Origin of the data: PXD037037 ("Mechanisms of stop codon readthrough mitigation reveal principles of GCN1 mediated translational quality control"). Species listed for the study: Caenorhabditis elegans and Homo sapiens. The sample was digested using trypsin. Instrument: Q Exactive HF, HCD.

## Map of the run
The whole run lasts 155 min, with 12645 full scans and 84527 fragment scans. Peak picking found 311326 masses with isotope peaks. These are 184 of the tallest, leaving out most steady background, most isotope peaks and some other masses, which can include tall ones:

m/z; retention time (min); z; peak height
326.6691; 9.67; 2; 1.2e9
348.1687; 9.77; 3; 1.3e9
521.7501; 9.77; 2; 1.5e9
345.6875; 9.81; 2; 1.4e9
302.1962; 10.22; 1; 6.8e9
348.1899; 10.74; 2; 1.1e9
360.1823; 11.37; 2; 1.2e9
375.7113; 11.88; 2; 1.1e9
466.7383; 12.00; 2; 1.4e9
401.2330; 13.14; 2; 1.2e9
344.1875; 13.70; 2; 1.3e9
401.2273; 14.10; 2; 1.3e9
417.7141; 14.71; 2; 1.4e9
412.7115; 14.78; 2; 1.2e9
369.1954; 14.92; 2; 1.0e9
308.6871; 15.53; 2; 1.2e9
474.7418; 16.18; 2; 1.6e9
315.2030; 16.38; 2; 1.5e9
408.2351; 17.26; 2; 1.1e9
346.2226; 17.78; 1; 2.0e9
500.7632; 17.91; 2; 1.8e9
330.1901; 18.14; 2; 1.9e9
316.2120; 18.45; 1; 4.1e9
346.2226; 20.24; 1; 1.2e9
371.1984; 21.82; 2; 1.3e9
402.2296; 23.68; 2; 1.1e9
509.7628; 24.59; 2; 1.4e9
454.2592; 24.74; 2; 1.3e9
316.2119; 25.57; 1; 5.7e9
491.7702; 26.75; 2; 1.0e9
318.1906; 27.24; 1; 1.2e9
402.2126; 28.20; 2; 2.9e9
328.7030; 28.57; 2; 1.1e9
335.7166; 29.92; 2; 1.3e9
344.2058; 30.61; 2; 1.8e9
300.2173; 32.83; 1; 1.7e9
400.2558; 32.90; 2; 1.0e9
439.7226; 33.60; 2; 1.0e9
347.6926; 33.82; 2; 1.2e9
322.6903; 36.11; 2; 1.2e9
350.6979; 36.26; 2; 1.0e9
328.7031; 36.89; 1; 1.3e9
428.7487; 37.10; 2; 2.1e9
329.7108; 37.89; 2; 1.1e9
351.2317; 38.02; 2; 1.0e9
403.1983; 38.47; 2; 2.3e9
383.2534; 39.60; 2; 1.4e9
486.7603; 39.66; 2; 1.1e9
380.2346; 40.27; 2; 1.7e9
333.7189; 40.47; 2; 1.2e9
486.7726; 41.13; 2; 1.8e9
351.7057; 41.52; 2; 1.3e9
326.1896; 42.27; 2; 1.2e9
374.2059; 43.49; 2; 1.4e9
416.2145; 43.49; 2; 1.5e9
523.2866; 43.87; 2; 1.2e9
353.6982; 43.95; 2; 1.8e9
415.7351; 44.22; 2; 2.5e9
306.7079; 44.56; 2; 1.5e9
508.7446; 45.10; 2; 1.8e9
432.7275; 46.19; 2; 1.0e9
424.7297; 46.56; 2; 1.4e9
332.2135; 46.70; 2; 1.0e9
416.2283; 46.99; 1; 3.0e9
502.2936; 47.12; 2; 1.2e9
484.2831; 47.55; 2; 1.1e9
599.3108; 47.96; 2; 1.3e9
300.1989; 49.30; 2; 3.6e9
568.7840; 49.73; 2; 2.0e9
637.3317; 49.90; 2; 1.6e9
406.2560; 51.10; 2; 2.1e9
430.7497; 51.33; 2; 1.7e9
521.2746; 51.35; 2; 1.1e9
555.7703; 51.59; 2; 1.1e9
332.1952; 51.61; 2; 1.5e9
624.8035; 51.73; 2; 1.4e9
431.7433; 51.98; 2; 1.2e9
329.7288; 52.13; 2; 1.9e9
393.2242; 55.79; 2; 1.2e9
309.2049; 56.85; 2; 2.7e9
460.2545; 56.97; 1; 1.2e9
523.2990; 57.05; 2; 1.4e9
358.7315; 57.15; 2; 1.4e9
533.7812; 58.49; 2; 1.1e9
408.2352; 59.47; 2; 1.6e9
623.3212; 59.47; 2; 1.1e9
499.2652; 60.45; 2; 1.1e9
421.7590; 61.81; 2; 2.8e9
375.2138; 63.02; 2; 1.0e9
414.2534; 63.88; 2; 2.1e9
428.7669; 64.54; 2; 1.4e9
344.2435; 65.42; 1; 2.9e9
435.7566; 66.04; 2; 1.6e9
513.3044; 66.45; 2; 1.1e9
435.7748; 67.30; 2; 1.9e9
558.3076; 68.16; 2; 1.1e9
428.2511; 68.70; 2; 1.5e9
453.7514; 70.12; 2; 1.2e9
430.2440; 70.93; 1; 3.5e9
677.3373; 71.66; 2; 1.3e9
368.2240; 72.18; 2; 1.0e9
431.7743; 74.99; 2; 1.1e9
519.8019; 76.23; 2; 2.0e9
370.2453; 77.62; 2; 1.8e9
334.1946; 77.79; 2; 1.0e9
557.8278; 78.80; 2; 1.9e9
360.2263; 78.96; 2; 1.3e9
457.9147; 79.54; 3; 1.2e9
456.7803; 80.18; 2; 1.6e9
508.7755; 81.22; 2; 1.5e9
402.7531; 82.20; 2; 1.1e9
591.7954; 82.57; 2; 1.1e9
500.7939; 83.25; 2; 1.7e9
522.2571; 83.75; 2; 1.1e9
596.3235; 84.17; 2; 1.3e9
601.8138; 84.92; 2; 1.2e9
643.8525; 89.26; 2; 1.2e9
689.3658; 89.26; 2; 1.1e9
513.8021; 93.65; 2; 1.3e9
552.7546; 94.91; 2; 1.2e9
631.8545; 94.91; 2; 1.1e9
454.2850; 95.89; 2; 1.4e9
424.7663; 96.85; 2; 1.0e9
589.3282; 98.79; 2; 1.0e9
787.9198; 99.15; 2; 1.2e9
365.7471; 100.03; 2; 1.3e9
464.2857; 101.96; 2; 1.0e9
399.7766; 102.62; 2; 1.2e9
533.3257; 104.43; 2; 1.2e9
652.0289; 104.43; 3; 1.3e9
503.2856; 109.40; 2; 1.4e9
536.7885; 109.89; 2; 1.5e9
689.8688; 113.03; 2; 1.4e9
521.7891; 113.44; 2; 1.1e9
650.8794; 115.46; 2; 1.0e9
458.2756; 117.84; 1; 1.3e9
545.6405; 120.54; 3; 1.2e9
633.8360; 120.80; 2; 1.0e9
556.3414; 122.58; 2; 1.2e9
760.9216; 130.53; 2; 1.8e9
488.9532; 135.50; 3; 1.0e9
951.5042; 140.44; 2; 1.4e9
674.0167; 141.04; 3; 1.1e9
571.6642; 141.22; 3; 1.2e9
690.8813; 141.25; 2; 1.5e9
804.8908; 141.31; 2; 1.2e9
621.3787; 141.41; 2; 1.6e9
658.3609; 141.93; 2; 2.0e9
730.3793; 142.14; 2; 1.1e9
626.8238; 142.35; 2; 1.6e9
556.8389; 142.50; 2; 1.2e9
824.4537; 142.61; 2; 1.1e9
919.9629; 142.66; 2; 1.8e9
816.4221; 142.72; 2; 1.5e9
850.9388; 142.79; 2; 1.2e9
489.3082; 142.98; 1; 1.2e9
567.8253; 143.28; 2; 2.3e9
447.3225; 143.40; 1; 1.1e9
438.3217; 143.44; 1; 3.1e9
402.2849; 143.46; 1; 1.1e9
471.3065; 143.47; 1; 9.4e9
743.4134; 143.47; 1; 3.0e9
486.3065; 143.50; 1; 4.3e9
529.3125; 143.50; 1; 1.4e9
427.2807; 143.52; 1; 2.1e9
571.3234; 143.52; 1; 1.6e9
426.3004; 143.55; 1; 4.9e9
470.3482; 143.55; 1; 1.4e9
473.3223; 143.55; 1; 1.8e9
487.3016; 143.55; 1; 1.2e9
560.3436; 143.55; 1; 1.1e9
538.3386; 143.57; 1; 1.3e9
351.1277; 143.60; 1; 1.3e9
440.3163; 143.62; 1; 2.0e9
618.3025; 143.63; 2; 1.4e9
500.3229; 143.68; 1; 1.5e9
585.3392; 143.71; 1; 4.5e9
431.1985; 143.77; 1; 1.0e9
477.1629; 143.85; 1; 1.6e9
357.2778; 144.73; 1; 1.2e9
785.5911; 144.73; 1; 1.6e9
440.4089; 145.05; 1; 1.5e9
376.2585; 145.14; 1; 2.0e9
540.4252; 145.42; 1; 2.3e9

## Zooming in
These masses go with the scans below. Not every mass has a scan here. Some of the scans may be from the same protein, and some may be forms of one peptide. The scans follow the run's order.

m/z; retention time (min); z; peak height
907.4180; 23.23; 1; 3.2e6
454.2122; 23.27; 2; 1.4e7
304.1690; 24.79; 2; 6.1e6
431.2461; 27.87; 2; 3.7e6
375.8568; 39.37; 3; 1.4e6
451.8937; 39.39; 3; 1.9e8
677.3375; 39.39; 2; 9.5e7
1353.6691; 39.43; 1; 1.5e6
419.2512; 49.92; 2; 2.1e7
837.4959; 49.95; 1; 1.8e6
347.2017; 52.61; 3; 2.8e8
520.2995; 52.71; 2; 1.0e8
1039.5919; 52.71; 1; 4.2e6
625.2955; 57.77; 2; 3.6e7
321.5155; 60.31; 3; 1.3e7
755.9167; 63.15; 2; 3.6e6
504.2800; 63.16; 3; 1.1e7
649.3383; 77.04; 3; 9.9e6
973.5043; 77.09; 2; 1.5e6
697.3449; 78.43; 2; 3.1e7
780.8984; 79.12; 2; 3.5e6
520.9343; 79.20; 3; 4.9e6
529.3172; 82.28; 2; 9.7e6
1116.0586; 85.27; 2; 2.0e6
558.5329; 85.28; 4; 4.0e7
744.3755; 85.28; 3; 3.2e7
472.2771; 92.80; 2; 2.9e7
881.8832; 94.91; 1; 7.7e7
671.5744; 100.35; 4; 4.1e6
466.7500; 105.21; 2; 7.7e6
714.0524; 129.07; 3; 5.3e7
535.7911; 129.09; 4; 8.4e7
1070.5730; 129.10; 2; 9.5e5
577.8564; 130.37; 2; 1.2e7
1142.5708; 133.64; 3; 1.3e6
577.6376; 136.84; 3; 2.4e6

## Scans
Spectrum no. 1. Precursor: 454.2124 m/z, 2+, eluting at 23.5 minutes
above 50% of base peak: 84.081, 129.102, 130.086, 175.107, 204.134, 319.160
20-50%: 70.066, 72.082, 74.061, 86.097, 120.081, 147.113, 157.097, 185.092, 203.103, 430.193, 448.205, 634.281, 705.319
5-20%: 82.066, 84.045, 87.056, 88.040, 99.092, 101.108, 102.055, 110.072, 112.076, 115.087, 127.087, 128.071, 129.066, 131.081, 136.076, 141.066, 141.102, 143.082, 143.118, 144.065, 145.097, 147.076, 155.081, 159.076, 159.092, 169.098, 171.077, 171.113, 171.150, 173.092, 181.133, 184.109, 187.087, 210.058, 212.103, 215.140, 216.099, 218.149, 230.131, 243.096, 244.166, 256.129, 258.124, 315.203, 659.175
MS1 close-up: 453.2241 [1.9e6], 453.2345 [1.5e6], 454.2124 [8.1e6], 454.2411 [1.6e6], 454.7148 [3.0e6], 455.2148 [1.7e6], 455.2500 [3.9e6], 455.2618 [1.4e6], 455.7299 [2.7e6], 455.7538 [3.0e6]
Peak assignments:
147.113 y1
204.134 y2
319.160 y3
448.205 y4
634.281 y5
705.319 y6
203.103 b2
129.102 y1-18
130.086 y1-17
430.193 y4-18
185.092 b2-18
256.129 b3-18
74.061 a1
175.107 a2
145.097 int(TA-28)
155.081 int(TA-18)
173.092 int(TA)
230.131 int(AW-28)
258.124 int(AW)
84.045 imm. E-18
84.081 imm. K-17
101.108 imm. K
102.055 imm. E
159.092 imm. W
Interpretation: TTAWEN(deam)GK (very high)
From: Putative ATP synthase subunit epsilon, mitochondrial (R05D3.6, P34539)

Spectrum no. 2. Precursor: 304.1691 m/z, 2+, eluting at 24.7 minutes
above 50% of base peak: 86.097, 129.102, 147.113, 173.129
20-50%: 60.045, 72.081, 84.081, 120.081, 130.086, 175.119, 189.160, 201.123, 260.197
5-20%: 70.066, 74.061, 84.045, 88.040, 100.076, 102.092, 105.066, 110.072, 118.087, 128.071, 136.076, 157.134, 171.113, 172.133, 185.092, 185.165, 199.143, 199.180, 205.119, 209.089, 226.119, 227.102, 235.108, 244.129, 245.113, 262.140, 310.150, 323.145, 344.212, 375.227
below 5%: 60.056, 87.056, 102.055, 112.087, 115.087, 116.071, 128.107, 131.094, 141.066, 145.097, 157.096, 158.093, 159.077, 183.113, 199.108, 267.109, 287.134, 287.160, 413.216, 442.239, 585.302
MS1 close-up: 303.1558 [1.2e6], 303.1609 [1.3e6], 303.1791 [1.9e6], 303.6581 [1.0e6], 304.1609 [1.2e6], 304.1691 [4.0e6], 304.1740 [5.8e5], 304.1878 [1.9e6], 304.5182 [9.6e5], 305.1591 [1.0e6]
Peak assignments: -
Interpretation: not identified

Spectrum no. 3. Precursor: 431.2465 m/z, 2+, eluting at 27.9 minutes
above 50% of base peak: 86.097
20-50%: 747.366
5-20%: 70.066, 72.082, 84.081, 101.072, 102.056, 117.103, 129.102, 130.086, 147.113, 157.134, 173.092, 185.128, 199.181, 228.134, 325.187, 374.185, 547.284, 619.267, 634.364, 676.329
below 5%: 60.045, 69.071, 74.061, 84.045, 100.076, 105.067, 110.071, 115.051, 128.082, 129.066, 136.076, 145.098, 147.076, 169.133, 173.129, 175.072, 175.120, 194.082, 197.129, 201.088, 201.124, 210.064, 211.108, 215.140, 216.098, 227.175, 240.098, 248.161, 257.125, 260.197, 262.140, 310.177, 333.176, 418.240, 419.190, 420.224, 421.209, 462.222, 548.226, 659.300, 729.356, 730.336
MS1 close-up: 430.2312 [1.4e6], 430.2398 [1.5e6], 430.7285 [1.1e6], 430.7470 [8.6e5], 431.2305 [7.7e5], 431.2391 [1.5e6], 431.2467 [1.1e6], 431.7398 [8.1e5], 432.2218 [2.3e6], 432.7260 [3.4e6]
Peak assignments:
147.113 y1
310.177 y2
634.364 y5
228.134 b2
325.187 b3
129.102 y1-18
130.086 y1-17
420.224 y3-18
421.209 y3-17
211.108 b2-17
70.066 imm. P
72.082 imm. V
84.045 imm. Q-17
84.081 imm. K-17
101.072 imm. Q
136.076 imm. Y
Interpretation: VQPVQYK (low)
From: Glucose-6-phosphate 1-dehydrogenase (gspd-1, Q27464), if the peptide is right

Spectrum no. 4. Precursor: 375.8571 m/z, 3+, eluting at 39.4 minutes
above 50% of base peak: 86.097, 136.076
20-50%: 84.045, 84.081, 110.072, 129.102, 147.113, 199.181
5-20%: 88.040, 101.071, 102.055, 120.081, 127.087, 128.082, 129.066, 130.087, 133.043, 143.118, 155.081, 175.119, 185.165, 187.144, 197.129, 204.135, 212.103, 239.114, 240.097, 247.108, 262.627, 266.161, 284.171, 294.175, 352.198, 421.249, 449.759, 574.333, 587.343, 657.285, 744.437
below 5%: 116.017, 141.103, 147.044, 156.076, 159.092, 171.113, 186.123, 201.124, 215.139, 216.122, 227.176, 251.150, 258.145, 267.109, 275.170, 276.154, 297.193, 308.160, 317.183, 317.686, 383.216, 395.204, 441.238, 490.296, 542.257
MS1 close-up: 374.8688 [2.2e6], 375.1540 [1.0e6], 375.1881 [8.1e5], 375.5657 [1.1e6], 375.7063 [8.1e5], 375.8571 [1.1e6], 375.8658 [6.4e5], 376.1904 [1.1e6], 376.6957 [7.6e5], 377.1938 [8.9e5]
Peak assignments:
147.113 y1
284.171 y2
542.257 y4
657.285 y5
129.102 y1-18
130.087 y1-17
266.161 y2-18
395.204 y3-18
262.627 y4-18(2+)
239.114 b2-18
240.097 b2-17
352.198 b3-18
101.071 a1
84.045 imm. E-18
84.081 imm. K-17
86.097 imm. L/I
88.040 imm. D
102.055 imm. E
110.072 imm. H
Interpretation: QQLVDEEHK (very high)
From: Paramyosin (unc-15, P10567)

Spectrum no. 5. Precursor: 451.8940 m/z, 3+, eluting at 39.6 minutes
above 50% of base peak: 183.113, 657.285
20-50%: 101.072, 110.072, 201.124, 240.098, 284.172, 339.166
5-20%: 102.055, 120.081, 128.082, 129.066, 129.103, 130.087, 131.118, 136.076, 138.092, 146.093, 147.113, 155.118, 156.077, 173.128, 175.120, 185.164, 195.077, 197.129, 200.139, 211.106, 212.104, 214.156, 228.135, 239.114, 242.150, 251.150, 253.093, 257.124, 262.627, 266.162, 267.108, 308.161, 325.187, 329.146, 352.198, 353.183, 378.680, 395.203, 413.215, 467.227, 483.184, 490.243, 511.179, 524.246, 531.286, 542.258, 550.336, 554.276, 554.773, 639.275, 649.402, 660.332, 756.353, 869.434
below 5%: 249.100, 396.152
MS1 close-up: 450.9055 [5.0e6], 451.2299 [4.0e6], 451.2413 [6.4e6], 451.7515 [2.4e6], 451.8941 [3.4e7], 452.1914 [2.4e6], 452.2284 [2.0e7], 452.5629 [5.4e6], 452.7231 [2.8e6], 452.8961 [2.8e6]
Against scan 4, this peptide measures about 228.11 Da heavier. The two peak together, so the shorter may have broken off the longer in the ion source. The peaks in common include that scan's y1, y2, y4 and y5.
Peak assignments:
147.113 y1
284.172 y2
413.215 y3
542.258 y4
657.285 y5
329.146 y5(2+)
756.353 y6
378.680 y6(2+)
869.434 y7
129.103 y1-18
130.087 y1-17
266.162 y2-18
395.203 y3-18
524.246 y4-18
262.627 y4-18(2+)
639.275 y5-18
490.243 y8-18(2+)
554.276 y9-18(2+)
554.773 y9-17(2+)
211.106 b2-18
339.166 b3-18
467.227 b4-18
102.055 a1
201.124 a2
200.139 int(VQ-28)
214.156 int(QL-28)
228.135 int(VQ)
239.114 int(EH-28)
242.150 int(QL)
249.100 int(EH-18)
257.124 int(QQ)
267.108 int(EH)
396.152 int(EEH)
511.179 int(DEEH)
101.072 imm. Q
110.072 imm. H
Interpretation: EVQQLVDEEHK (very high)
From: Paramyosin (unc-15, P10567)

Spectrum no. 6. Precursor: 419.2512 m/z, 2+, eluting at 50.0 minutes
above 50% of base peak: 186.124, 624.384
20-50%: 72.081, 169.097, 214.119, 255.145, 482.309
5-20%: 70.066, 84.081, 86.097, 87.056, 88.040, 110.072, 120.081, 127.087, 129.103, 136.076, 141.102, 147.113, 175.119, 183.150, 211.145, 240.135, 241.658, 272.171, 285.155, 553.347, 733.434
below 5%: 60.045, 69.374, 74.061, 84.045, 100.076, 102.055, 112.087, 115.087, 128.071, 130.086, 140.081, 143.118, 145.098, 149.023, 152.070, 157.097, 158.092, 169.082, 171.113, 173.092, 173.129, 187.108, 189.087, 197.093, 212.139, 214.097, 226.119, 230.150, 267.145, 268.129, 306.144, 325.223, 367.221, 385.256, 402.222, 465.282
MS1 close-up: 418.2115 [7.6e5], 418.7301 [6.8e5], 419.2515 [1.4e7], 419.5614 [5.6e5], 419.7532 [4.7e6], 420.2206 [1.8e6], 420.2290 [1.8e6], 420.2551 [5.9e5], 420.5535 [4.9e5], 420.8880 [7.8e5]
Peak assignments:
175.119 y1
272.171 y2
385.256 y3
482.309 y4
241.658 y4(2+)
553.347 y5
624.384 y6
214.119 b2
285.155 b3
158.092 y1-17
255.145 y2-17
465.282 y4-17
197.093 b2-17
267.145 b3-18
268.129 b3-17
87.056 a1
186.124 a2
141.102 int(AP-28)
143.118 int(VA-28)
169.097 int(AP)
171.113 int(VA)
183.150 int(PI-28)
211.145 int(PI)
240.135 int(AAP)
70.066 imm. P
72.081 imm. V
86.097 imm. L/I
112.087 imm. R-17
Interpretation: NVAAPIPR (very high)
From: Large ribosomal subunit protein mL42 (mrpl-42, G5EFZ7)

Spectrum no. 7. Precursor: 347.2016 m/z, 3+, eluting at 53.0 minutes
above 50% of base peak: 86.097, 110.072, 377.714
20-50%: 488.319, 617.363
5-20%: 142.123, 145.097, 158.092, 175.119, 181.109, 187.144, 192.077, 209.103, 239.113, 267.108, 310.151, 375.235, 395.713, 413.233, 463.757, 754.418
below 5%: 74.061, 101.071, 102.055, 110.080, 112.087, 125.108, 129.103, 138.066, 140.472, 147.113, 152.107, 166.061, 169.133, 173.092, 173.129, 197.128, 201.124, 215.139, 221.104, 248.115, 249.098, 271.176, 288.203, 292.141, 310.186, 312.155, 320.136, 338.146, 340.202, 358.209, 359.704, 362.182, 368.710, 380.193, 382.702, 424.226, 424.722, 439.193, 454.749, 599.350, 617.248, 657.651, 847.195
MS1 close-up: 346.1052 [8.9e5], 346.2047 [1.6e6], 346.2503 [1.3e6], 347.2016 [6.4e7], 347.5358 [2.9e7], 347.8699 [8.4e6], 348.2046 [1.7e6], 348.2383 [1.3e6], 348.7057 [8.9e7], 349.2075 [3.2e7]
Peak assignments:
175.119 y1
288.203 y2
375.235 y3
488.319 y4
617.363 y5
754.418 y6
377.714 y6(2+)
413.233 y7(2+)
463.757 y8(2+)
215.139 b2
158.092 y1-17
271.176 y2-17
358.209 y3-17
599.350 y5-18
368.710 y6-18(2+)
454.749 y8-18(2+)
197.128 b2-18
187.144 a2
145.097 int(TA-28)
173.092 int(TA)
173.129 int(LS-28)
181.109 int(AH-28)
201.124 int(LS)
209.103 int(AH)
239.113 int(HE-28)
249.098 int(HE-18)
267.108 int(HE)
292.141 int(TAH-18)
310.151 int(TAH)
320.136 int(AHE-18)
338.146 int(AHE)
362.182 int(HEL-18)
380.193 int(HEL)
439.193 int(TAHE)
74.061 imm. T
86.097 imm. L/I
102.055 imm. E
110.072 imm. H
112.087 imm. R-17
Interpretation: LTAHELSLR (very high)
From: Large ribosomal subunit protein uL29 (rpl-35, P34662)

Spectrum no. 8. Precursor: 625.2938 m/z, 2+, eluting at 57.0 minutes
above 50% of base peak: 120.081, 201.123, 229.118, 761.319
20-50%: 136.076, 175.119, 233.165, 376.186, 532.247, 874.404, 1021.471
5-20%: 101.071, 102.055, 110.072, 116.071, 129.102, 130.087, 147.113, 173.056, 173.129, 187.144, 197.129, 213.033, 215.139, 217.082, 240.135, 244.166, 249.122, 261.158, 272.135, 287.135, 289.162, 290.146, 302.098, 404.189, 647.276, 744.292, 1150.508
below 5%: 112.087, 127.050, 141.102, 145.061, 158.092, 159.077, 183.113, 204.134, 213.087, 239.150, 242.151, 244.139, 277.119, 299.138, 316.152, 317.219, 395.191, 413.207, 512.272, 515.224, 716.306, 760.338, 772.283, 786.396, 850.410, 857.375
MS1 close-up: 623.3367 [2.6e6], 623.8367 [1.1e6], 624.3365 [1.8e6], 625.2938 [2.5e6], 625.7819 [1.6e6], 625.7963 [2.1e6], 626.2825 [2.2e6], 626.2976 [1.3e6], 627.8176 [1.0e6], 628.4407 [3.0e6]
Peak assignments:
175.119 y1
289.162 y2
404.189 y3
532.247 y4
647.276 y5
761.319 y6
874.404 y7
1021.471 y8
1150.508 y9
229.118 b2
376.186 b3
158.092 y1-17
272.135 y2-17
515.224 y4-17
744.292 y6-17
857.375 y7-17
201.123 a2
233.165 int(FI-28)
249.122 int(EF-28)
261.158 int(FI)
277.119 int(EF)
101.071 imm. Q
102.055 imm. E
112.087 imm. R-17
120.081 imm. F
Interpretation: VEFINDQN(deam)NR (low) or VEFINDQNN(deam)R (very low)
The peaks do not settle the modification site.
From: Small ribosomal subunit protein eS28 (rps-28, Q95Y04)

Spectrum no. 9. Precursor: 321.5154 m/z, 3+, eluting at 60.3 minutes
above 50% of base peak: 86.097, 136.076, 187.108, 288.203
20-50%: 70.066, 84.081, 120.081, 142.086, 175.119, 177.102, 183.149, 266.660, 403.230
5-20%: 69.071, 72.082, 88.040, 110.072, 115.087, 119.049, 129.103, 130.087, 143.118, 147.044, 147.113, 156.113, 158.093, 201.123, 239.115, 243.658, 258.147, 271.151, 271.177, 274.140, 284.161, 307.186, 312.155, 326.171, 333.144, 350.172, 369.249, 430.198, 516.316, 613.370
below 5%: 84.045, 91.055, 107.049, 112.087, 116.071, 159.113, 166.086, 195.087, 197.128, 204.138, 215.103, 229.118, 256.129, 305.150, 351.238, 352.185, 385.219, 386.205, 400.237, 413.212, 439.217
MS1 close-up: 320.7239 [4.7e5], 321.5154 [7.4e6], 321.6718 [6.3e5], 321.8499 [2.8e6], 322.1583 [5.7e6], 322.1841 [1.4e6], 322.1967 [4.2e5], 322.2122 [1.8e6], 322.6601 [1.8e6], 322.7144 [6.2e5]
Peak assignments:
175.119 y1
288.203 y2
403.230 y3
516.316 y4
613.370 y5
307.186 y5(2+)
400.237 y6(2+)
350.172 b2
158.093 y1-17
271.177 y2-17
385.219 y3-18
386.205 y3-17
333.144 b2-17
430.198 b3-17
201.123 int(ID-28)
229.118 int(ID)
284.161 int(K(cm)P)
326.171 int(PID)
70.066 imm. P
86.097 imm. L/I
88.040 imm. D
112.087 imm. R-17
136.076 imm. Y
Interpretation: YK(cm)PIDLR (moderate)
From: Large ribosomal subunit protein uL29 (rpl-35, P34662) (or a close relative), if the peptide is right

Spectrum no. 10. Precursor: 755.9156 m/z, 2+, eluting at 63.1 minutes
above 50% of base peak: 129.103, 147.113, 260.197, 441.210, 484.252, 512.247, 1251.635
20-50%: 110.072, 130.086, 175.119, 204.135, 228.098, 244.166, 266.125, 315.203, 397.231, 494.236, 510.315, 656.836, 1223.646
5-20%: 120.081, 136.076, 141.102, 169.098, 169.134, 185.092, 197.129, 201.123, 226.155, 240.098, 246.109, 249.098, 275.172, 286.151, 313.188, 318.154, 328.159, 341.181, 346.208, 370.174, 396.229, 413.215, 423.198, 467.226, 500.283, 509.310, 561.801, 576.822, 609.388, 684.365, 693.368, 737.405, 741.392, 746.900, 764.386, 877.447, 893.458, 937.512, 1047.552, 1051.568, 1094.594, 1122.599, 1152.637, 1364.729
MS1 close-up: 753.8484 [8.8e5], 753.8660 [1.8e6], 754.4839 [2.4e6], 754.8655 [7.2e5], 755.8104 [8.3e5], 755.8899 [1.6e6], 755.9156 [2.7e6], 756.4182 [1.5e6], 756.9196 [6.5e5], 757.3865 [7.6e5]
Peak assignments:
147.113 y1
260.197 y2
1152.637 y10
576.822 y10(2+)
246.109 b3
741.392 b7
937.512 b9
1051.568 b10
1122.599 b11
561.801 b11(2+)
1251.635 b12
1364.729 b13
129.103 y1-18
130.086 y1-17
228.098 b3-18
341.181 b4-18
1094.594 a11
1223.646 a12
693.368 int(PREPVN)
Interpretation: ASSIPREPVNAELK (very high)
From: Large ribosomal subunit protein mL42 (mrpl-42, G5EFZ7)

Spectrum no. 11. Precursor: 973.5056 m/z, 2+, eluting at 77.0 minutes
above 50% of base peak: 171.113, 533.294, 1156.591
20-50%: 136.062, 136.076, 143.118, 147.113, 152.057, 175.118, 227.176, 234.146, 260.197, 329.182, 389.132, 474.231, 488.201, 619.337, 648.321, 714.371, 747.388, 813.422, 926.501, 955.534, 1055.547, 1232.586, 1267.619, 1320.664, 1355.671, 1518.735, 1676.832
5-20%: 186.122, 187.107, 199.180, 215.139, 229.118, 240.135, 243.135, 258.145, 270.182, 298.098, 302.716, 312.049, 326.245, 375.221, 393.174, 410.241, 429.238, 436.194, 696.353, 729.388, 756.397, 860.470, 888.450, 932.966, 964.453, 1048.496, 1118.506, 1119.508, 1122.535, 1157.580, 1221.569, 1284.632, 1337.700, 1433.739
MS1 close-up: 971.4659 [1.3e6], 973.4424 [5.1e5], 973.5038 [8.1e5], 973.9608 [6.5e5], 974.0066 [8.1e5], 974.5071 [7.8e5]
Peak assignments:
147.113 y1
234.146 y2
619.337 y6
756.397 y7
813.422 y8
926.501 y9
1055.547 y10
1156.591 y11
1284.632 y12
1355.671 y13
1518.735 y14
1676.832 y16
888.450 y17(2+)
171.113 b2
270.182 b3
1267.619 y12-17
1337.700 y13-18
410.241 b5-18
143.118 a2
240.135 int(VGT-18)
258.145 int(VGT)
329.182 int(TNL)
393.174 int(GTYA)
136.076 imm. Y
Interpretation: AVVGTYAQTELGHGTNLSK (very high)
From: Acyl-coenzyme A oxidase (acox-1.6, Q93839)

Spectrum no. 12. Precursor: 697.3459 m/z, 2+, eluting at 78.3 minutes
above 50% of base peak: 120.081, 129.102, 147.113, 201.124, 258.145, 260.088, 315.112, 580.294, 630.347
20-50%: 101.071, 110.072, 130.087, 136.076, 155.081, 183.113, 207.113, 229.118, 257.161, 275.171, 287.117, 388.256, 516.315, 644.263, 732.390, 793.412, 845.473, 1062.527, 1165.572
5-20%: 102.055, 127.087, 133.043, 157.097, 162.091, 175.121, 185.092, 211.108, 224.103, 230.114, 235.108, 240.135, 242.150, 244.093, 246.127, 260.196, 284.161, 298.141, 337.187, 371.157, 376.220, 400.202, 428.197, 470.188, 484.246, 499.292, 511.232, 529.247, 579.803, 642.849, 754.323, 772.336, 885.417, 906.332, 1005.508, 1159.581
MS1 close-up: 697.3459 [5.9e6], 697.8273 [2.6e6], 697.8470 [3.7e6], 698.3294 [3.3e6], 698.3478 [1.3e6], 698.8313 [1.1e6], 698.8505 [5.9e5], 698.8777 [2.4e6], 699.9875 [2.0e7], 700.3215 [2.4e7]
Peak assignments:
147.113 y1
260.196 y2
630.347 y6
793.412 y7
1165.572 y11
229.118 b2
129.102 y1-18
130.087 y1-17
211.108 b2-18
298.141 b3-18
470.188 b5-18
102.055 a1
201.124 a2
260.088 int(SGD)
371.157 int(PSGE)
136.076 imm. Y
Interpretation: EVSGDIYPSGELK (high)
From: Glucose-6-phosphate 1-dehydrogenase (gspd-1, Q27464)

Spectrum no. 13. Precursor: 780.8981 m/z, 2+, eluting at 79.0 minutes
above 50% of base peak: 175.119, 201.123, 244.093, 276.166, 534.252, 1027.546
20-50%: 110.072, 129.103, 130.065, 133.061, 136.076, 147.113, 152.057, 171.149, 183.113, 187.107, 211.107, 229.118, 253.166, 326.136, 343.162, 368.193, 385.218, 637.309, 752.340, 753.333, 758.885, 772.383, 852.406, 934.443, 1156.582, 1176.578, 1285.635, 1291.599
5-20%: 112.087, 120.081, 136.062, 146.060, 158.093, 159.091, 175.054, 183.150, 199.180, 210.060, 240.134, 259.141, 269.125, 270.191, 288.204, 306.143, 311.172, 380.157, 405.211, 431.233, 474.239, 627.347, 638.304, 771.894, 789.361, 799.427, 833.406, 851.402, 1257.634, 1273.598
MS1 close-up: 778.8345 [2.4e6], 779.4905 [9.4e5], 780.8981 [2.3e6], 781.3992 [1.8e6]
Peak assignments:
175.119 y1
276.166 y2
405.211 y3
534.252 y4
833.406 y7
934.443 y8
1176.578 y10
1291.599 y11
270.191 b2
385.218 b3
627.347 b5
799.427 b7
1027.546 b9
1156.582 b10
1285.635 b11
158.093 y1-17
259.141 y2-17
1273.598 y11-18
637.309 y11-18(2+)
253.166 b2-17
368.193 b3-17
1257.634 a11
771.894 precursor-18(2+)
772.383 precursor-17(2+)
201.123 int(DL-28)
229.118 int(DL)
112.087 imm. R-17
Interpretation: IRDLETALDEETR (very high)
From: Paramyosin (unc-15, P10567)

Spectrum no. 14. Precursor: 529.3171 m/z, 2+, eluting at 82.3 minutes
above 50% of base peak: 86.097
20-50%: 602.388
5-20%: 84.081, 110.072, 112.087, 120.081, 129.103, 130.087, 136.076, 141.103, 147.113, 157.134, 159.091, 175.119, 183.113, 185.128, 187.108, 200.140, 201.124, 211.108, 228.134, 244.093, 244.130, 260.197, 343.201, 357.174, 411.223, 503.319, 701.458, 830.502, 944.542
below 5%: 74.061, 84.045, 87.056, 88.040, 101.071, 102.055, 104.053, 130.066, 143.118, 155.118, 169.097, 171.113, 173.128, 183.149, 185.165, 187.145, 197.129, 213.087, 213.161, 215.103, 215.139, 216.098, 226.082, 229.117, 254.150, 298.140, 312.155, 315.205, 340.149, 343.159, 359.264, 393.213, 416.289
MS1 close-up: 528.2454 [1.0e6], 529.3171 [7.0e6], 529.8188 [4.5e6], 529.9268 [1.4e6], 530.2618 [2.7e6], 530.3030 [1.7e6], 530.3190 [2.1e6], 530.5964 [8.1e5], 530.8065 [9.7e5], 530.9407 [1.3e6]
Peak assignments:
147.113 y1
260.197 y2
359.264 y3
416.289 y4
503.319 y5
602.388 y6
701.458 y7
830.502 y8
944.542 y9
228.134 b2
357.174 b3
129.103 y1-18
130.087 y1-17
211.108 b2-17
340.149 b3-17
200.140 a2
169.097 int(VS-18)
185.165 int(VL-28)
187.108 int(VS)
201.124 int(EV-28)
213.161 int(VL)
216.098 int(NE-28)
226.082 int(NE-18)
229.117 int(EV)
244.093 int(NE)
244.130 int(VSG)
343.159 int(NEV)
343.201 int(VVSG)
84.045 imm. E-18
84.081 imm. K-17
86.097 imm. L/I
87.056 imm. N
102.055 imm. E
Interpretation: INEVVSGVLK (very high)
From: Dynamin-1-like protein drp-1 (drp-1, Q8WQC9)

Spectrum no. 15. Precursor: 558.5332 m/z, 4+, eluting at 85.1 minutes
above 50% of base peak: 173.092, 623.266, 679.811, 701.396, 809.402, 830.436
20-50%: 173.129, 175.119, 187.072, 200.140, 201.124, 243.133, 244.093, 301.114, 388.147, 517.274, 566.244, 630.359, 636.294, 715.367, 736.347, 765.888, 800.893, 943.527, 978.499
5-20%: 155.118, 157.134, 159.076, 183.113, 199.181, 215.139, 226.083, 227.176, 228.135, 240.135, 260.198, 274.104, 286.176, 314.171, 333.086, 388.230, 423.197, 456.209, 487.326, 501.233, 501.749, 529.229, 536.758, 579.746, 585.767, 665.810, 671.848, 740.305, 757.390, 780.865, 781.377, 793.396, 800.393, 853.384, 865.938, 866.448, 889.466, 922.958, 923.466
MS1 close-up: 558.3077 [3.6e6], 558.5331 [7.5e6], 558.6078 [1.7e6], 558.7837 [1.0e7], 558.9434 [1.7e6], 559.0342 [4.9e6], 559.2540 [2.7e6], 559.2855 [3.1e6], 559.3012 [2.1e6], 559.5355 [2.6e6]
Peak assignments:
260.198 y2
487.326 y4
671.848 y11(2+)
715.367 y12(2+)
765.888 y13(2+)
809.402 y14(2+)
865.938 y15(2+)
922.958 y16(2+)
201.124 b2
501.233 b5
800.393 y14-18(2+)
800.893 y14-17(2+)
978.499 y17-18(2+)
183.113 b2-18
240.135 b3-18
173.129 a2
274.104 int(SGE)
301.114 int(GEN)
388.147 int(SGEN)
923.466 y16(2+) isotope
Interpretation: LSGENISTSGERDNFHNLLK (high)
From: Calponin-homology (CH) domain-containing protein (cpn-3, O01542)
Probable second peptide in the scan: TAIEALENVR, charge 2, m/z 558.31; its peaks: b2 173.092, y1 175.119, b3 286.176, y3 388.230, y4 517.274, y5 630.359, y6 701.396, y7 830.436, y8 943.527

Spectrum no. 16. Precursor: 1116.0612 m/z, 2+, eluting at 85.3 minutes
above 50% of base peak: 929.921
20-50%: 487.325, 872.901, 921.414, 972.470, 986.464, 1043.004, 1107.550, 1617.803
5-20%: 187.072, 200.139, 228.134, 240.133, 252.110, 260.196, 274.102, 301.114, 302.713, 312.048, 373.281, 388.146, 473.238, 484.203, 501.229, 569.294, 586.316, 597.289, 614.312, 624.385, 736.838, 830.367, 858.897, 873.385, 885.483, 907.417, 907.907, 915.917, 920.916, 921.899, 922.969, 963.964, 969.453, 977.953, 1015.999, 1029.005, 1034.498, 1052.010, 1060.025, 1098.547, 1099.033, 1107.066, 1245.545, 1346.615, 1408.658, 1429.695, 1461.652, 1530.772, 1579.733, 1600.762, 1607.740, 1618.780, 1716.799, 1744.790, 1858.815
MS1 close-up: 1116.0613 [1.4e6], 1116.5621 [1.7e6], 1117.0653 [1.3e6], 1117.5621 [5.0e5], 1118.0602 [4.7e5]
The same neutral mass as scan 15, at another charge and at about the same time. Recurring here: that scan's b5, y2, y4 and y16(2+).
Peak assignments:
260.196 y2
373.281 y3
487.325 y4
624.385 y5
885.483 y7
1429.695 y12
1530.772 y13
1617.803 y14
922.969 y16(2+)
1015.999 y18(2+)
501.229 b5
614.312 b6
1346.615 b13
1607.740 b15
1744.790 b16
872.901 b16(2+)
1858.815 b17
929.921 b17(2+)
986.464 b18(2+)
1043.004 b19(2+)
1600.762 y14-17
240.133 b3-18
484.203 b5-17
597.289 b6-17
920.916 b17-18(2+)
921.414 b17-17(2+)
977.953 b18-17(2+)
1034.498 b19-17(2+)
473.238 a5
586.316 a6
1579.733 a15
1716.799 a16
1107.066 precursor-18(2+)
1107.550 precursor-17(2+)
187.072 int(GE)
200.139 int(NI-28)
228.134 int(NI)
252.110 int(HN)
274.102 int(SGE)
301.114 int(GEN)
388.146 int(SGEN)
Interpretation: LSGENISTSGERDNFHNLLK (very high)
From: Calponin-homology (CH) domain-containing protein (cpn-3, O01542)

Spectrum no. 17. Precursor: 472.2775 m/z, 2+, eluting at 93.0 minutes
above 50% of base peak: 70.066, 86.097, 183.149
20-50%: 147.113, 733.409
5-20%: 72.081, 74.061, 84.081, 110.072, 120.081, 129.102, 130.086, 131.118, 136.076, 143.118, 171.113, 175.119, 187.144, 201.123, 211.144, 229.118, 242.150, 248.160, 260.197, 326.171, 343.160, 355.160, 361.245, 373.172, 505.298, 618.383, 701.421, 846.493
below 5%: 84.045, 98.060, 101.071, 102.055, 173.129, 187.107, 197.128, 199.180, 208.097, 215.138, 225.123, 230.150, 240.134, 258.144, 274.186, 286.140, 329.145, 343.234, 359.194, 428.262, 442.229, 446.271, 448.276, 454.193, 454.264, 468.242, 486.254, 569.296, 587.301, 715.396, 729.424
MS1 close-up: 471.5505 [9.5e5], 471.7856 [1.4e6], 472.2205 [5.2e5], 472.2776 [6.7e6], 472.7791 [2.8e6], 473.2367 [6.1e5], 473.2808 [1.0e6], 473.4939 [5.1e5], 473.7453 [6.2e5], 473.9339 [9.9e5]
Peak assignments:
147.113 y1
248.160 y2
361.245 y3
448.276 y4
505.298 y5
618.383 y6
733.409 y7
846.493 y8
211.144 b2
326.171 b3
129.102 y1-18
130.086 y1-17
230.150 y2-18
343.234 y3-18
715.396 y7-18
183.149 a2
143.118 int(LG-28)
171.113 int(LG)
173.129 int(SL-28)
187.144 int(LT-28)
197.128 int(LT-18)
201.123 int(SL)
215.138 int(LT)
229.118 int(ID)
240.134 int(LGS-18)
258.144 int(LGS)
286.140 int(DLG)
359.194 int(GSLT)
373.172 int(DLGS)
70.066 imm. P
74.061 imm. T
84.081 imm. K-17
86.097 imm. L/I
Interpretation: PIDLGSLTK (very high)
From: Large ribosomal subunit protein mL42 (mrpl-42, G5EFZ7)

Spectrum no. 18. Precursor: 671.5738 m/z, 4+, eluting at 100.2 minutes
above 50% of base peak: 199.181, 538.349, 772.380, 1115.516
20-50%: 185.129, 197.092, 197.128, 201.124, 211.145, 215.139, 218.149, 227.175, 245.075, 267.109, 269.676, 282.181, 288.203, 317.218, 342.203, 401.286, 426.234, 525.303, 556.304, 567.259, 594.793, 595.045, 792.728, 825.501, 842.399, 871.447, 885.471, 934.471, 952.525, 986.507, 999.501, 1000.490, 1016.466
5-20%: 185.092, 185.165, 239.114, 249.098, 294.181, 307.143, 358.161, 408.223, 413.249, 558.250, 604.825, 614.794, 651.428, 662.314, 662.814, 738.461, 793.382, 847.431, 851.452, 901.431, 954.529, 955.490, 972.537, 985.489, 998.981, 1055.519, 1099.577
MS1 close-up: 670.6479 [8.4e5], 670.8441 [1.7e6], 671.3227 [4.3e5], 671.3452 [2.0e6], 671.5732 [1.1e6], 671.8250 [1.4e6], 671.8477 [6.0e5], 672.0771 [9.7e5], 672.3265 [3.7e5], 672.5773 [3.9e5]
Peak assignments:
288.203 y2
401.286 y3
538.349 y4
269.676 y4(2+)
651.428 y5
738.461 y6
825.501 y7
413.249 y7(2+)
954.529 y8
934.471 y17(2+)
998.981 y18(2+)
1055.519 y19(2+)
Interpretation: YQH(ox)ELEDAEGRADQAESSLHLIR (very low)
From: Paramyosin (unc-15, P10567), if the peptide is right

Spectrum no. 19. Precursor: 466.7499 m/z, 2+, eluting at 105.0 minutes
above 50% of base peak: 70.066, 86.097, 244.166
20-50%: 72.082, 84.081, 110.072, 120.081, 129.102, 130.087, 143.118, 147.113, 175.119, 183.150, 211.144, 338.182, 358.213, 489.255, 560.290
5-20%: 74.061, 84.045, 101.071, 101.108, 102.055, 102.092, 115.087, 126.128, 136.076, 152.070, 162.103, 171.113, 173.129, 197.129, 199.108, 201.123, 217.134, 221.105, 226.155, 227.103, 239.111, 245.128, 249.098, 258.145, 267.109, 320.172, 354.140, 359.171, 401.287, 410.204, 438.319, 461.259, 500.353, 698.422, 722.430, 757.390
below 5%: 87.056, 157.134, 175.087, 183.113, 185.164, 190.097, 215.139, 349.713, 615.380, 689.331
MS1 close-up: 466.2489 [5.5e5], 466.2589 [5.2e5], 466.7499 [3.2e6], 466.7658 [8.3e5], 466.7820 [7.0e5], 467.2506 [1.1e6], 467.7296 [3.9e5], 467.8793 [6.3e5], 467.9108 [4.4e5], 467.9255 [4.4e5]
Peak assignments: -
Interpretation: no reliable match

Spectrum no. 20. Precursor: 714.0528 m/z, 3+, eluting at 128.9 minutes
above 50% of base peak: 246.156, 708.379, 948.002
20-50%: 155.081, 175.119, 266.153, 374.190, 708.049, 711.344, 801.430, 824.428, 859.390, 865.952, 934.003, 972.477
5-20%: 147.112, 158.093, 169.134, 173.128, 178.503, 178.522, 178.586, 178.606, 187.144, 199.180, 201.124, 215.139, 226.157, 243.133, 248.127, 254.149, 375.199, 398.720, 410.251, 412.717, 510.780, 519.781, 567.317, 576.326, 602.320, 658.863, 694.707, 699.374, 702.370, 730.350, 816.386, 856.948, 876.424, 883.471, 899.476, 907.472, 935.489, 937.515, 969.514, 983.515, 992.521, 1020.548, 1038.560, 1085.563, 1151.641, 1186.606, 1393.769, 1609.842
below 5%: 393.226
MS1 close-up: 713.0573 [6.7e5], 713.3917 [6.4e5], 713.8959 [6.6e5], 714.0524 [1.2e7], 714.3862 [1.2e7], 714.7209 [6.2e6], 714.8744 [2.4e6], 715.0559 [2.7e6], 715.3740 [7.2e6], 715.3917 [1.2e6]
Peak assignments:
175.119 y1
246.156 y2
375.199 y3
266.153 y4(2+)
374.190 y6(2+)
876.424 y7
602.320 y10(2+)
658.863 y11(2+)
801.430 y14(2+)
865.952 y15(2+)
155.081 b2
254.149 b3
410.251 b4
711.344 b7
824.428 b8
412.717 b8(2+)
937.515 b9
1038.560 b10
519.781 b10(2+)
1151.641 b11
576.326 b11(2+)
1393.769 b13
1609.842 b15
883.471 b16(2+)
948.002 b17(2+)
983.515 b18(2+)
158.093 y1-17
730.350 y6-17
859.390 y7-17
972.477 y8-17
1085.563 y9-17
1186.606 y10-17
856.948 y15-18(2+)
935.489 y16-17(2+)
393.226 b4-17
1020.548 b10-18
510.780 b10-18(2+)
567.317 b11-18(2+)
226.157 a3
708.049 precursor-18(3+)
708.379 precursor-17(3+)
187.144 int(LT-28)
215.139 int(LT)
243.133 int(LE)
Interpretation: GPVREGDILTLLESEREAR (very high)
From: Small ribosomal subunit protein eS28 (rps-28, Q95Y04)

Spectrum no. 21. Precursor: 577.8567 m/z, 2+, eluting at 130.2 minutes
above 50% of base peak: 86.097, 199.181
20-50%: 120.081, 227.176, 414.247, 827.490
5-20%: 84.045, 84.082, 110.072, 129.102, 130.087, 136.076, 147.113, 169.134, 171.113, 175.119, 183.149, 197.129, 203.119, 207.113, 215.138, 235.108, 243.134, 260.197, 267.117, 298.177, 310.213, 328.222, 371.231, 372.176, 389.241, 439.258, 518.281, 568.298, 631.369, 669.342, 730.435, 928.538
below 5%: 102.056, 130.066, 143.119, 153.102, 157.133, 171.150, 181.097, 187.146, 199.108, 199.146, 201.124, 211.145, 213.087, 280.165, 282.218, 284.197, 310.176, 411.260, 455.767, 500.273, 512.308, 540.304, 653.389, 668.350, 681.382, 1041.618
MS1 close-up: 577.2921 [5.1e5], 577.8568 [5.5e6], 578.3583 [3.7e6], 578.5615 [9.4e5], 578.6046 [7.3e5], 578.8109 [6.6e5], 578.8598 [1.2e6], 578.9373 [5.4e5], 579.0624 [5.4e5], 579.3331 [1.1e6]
Peak assignments:
147.113 y1
260.197 y2
389.241 y3
518.281 y4
631.369 y5
730.435 y6
827.490 y7
414.247 y7(2+)
928.538 y8
1041.618 y9
227.176 b2
328.222 b3
129.102 y1-18
130.087 y1-17
371.231 y3-18
500.273 y4-18
455.767 y8-18(2+)
512.308 y9-18(2+)
310.213 b3-18
199.181 a2
169.134 int(PV-28)
171.113 int(TP-28)
181.097 int(TP-18)
187.146 int(LT-28)
197.129 int(PV)
199.108 int(TP)
215.138 int(LT)
243.134 int(LE)
280.165 int(TPV-18)
298.177 int(TPV)
372.176 int(LEE)
411.260 int(LTPV)
439.258 int(PVLE)
568.298 int(PVLEE)
681.382 int(PVLEEL)
84.045 imm. E-18
84.082 imm. K-17
86.097 imm. L/I
102.056 imm. E
Interpretation: ILTPVLEELK (very high)
From: Glucose-6-phosphate 1-dehydrogenase (gspd-1, Q27464)

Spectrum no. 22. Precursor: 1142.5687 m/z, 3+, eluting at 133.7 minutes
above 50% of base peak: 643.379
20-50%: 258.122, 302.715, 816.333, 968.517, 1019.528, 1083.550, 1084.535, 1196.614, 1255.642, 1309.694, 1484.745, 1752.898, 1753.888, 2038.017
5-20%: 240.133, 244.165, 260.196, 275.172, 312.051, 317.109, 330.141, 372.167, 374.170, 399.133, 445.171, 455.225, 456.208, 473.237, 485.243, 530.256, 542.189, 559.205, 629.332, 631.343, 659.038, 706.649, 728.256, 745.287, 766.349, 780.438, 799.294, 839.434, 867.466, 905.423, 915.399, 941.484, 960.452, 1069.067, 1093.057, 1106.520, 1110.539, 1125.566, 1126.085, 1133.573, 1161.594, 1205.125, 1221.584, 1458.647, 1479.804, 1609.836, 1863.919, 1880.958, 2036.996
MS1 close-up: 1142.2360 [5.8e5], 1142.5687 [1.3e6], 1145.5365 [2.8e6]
Peak assignments: -
Interpretation: unknown

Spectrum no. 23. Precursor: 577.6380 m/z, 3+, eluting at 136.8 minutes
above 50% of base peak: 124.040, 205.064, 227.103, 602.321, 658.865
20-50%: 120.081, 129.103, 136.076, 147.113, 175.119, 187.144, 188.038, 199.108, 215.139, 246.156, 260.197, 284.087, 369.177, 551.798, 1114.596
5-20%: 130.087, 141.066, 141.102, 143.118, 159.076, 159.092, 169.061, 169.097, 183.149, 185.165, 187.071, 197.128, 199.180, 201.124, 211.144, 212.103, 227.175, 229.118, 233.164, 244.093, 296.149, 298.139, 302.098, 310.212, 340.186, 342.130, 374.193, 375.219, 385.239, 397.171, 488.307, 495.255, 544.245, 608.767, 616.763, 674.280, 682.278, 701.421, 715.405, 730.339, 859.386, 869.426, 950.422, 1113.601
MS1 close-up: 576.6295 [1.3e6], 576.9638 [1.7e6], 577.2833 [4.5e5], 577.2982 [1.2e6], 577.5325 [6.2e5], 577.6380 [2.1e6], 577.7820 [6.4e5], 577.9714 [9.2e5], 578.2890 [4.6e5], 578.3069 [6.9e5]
Relative to scan 20, the neutral mass is about 409.24 Da lighter. Shared peaks include scan 20's y1, y2, y6(2+), y10(2+) and y11(2+). Shifted by that mass: that scan's b7 to 302.098 (b3 here).
Peak assignments:
175.119 y1
246.156 y2
374.193 y6(2+)
495.255 y8(2+)
551.798 y9(2+)
602.321 y10(2+)
658.865 y11(2+)
715.405 y12(2+)
187.071 b2
302.098 b3
859.386 y7-17
169.061 b2-18
284.087 b3-18
397.171 b4-18
159.076 a2
Interpretation: EGDILTLLESEREAR (very high)
From: Small ribosomal subunit protein eS28 (rps-28, Q95Y04)

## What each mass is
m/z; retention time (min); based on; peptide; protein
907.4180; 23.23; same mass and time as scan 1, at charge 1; TTAWEN(deam)GK; R05D3.6
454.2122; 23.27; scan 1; TTAWEN(deam)GK; R05D3.6
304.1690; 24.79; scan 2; no label; -
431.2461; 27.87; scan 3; VQPVQYK (only a guess); gspd-1, if the peptide is right
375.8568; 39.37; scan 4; QQLVDEEHK; unc-15
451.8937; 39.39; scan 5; EVQQLVDEEHK; unc-15
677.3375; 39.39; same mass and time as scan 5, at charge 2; EVQQLVDEEHK; unc-15
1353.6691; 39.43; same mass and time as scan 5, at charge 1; EVQQLVDEEHK; unc-15
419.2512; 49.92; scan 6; NVAAPIPR; mrpl-42
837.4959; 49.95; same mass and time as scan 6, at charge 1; NVAAPIPR; mrpl-42
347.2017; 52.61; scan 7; LTAHELSLR; rpl-35
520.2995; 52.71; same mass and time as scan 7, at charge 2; LTAHELSLR; rpl-35
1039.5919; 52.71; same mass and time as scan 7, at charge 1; LTAHELSLR; rpl-35
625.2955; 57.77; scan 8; VEFINDQN(deam)NR (site uncertain); rps-28
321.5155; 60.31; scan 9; YK(cm)PIDLR (uncertain); rpl-35 (or a close relative), if the peptide is right
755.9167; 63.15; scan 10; ASSIPREPVNAELK; mrpl-42
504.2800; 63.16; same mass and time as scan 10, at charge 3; ASSIPREPVNAELK; mrpl-42
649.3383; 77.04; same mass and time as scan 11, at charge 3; AVVGTYAQTELGHGTNLSK; acox-1.6
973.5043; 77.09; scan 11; AVVGTYAQTELGHGTNLSK; acox-1.6
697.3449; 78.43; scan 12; EVSGDIYPSGELK; gspd-1
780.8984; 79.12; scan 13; IRDLETALDEETR; unc-15
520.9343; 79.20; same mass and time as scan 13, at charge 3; IRDLETALDEETR; unc-15
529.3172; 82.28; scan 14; INEVVSGVLK; drp-1
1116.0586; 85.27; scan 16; LSGENISTSGERDNFHNLLK; cpn-3
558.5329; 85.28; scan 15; LSGENISTSGERDNFHNLLK; cpn-3
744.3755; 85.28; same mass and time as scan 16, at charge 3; LSGENISTSGERDNFHNLLK; cpn-3
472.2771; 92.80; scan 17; PIDLGSLTK; mrpl-42
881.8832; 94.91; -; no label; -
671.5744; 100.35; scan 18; YQH(ox)ELEDAEGRADQAESSLHLIR (only a guess); unc-15, if the peptide is right
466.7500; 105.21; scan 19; no label; -
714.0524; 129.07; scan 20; GPVREGDILTLLESEREAR; rps-28
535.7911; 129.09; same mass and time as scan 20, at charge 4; GPVREGDILTLLESEREAR; rps-28
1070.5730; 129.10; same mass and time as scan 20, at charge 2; GPVREGDILTLLESEREAR; rps-28
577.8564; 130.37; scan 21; ILTPVLEELK; gspd-1
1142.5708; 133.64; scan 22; no label; -
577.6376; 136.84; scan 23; EGDILTLLESEREAR; rps-28

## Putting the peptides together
- Scans 4, 5 and 13: 3 peptides of Paramyosin (unc-15, P10567). These scans cover residues 747-759 and 777-787 of its 872 residues. Scan 18 may belong here too.
- Scans 6, 10 and 17: 3 peptides of Large ribosomal subunit protein mL42 (mrpl-42, G5EFZ7). These scans cover residues 45-53, 66-79 and 100-107 of its 109 residues.
- Scans 8, 20 and 23: 3 peptides of Small ribosomal subunit protein eS28 (rps-28, Q95Y04). These scans cover residues 27-36 and 44-62 of its 65 residues.
- Scans 12 and 21: 2 peptides of Glucose-6-phosphate 1-dehydrogenase (gspd-1, Q27464). These scans cover residues 382-394 and 472-481 of its 522 residues. Scan 3 may belong here too.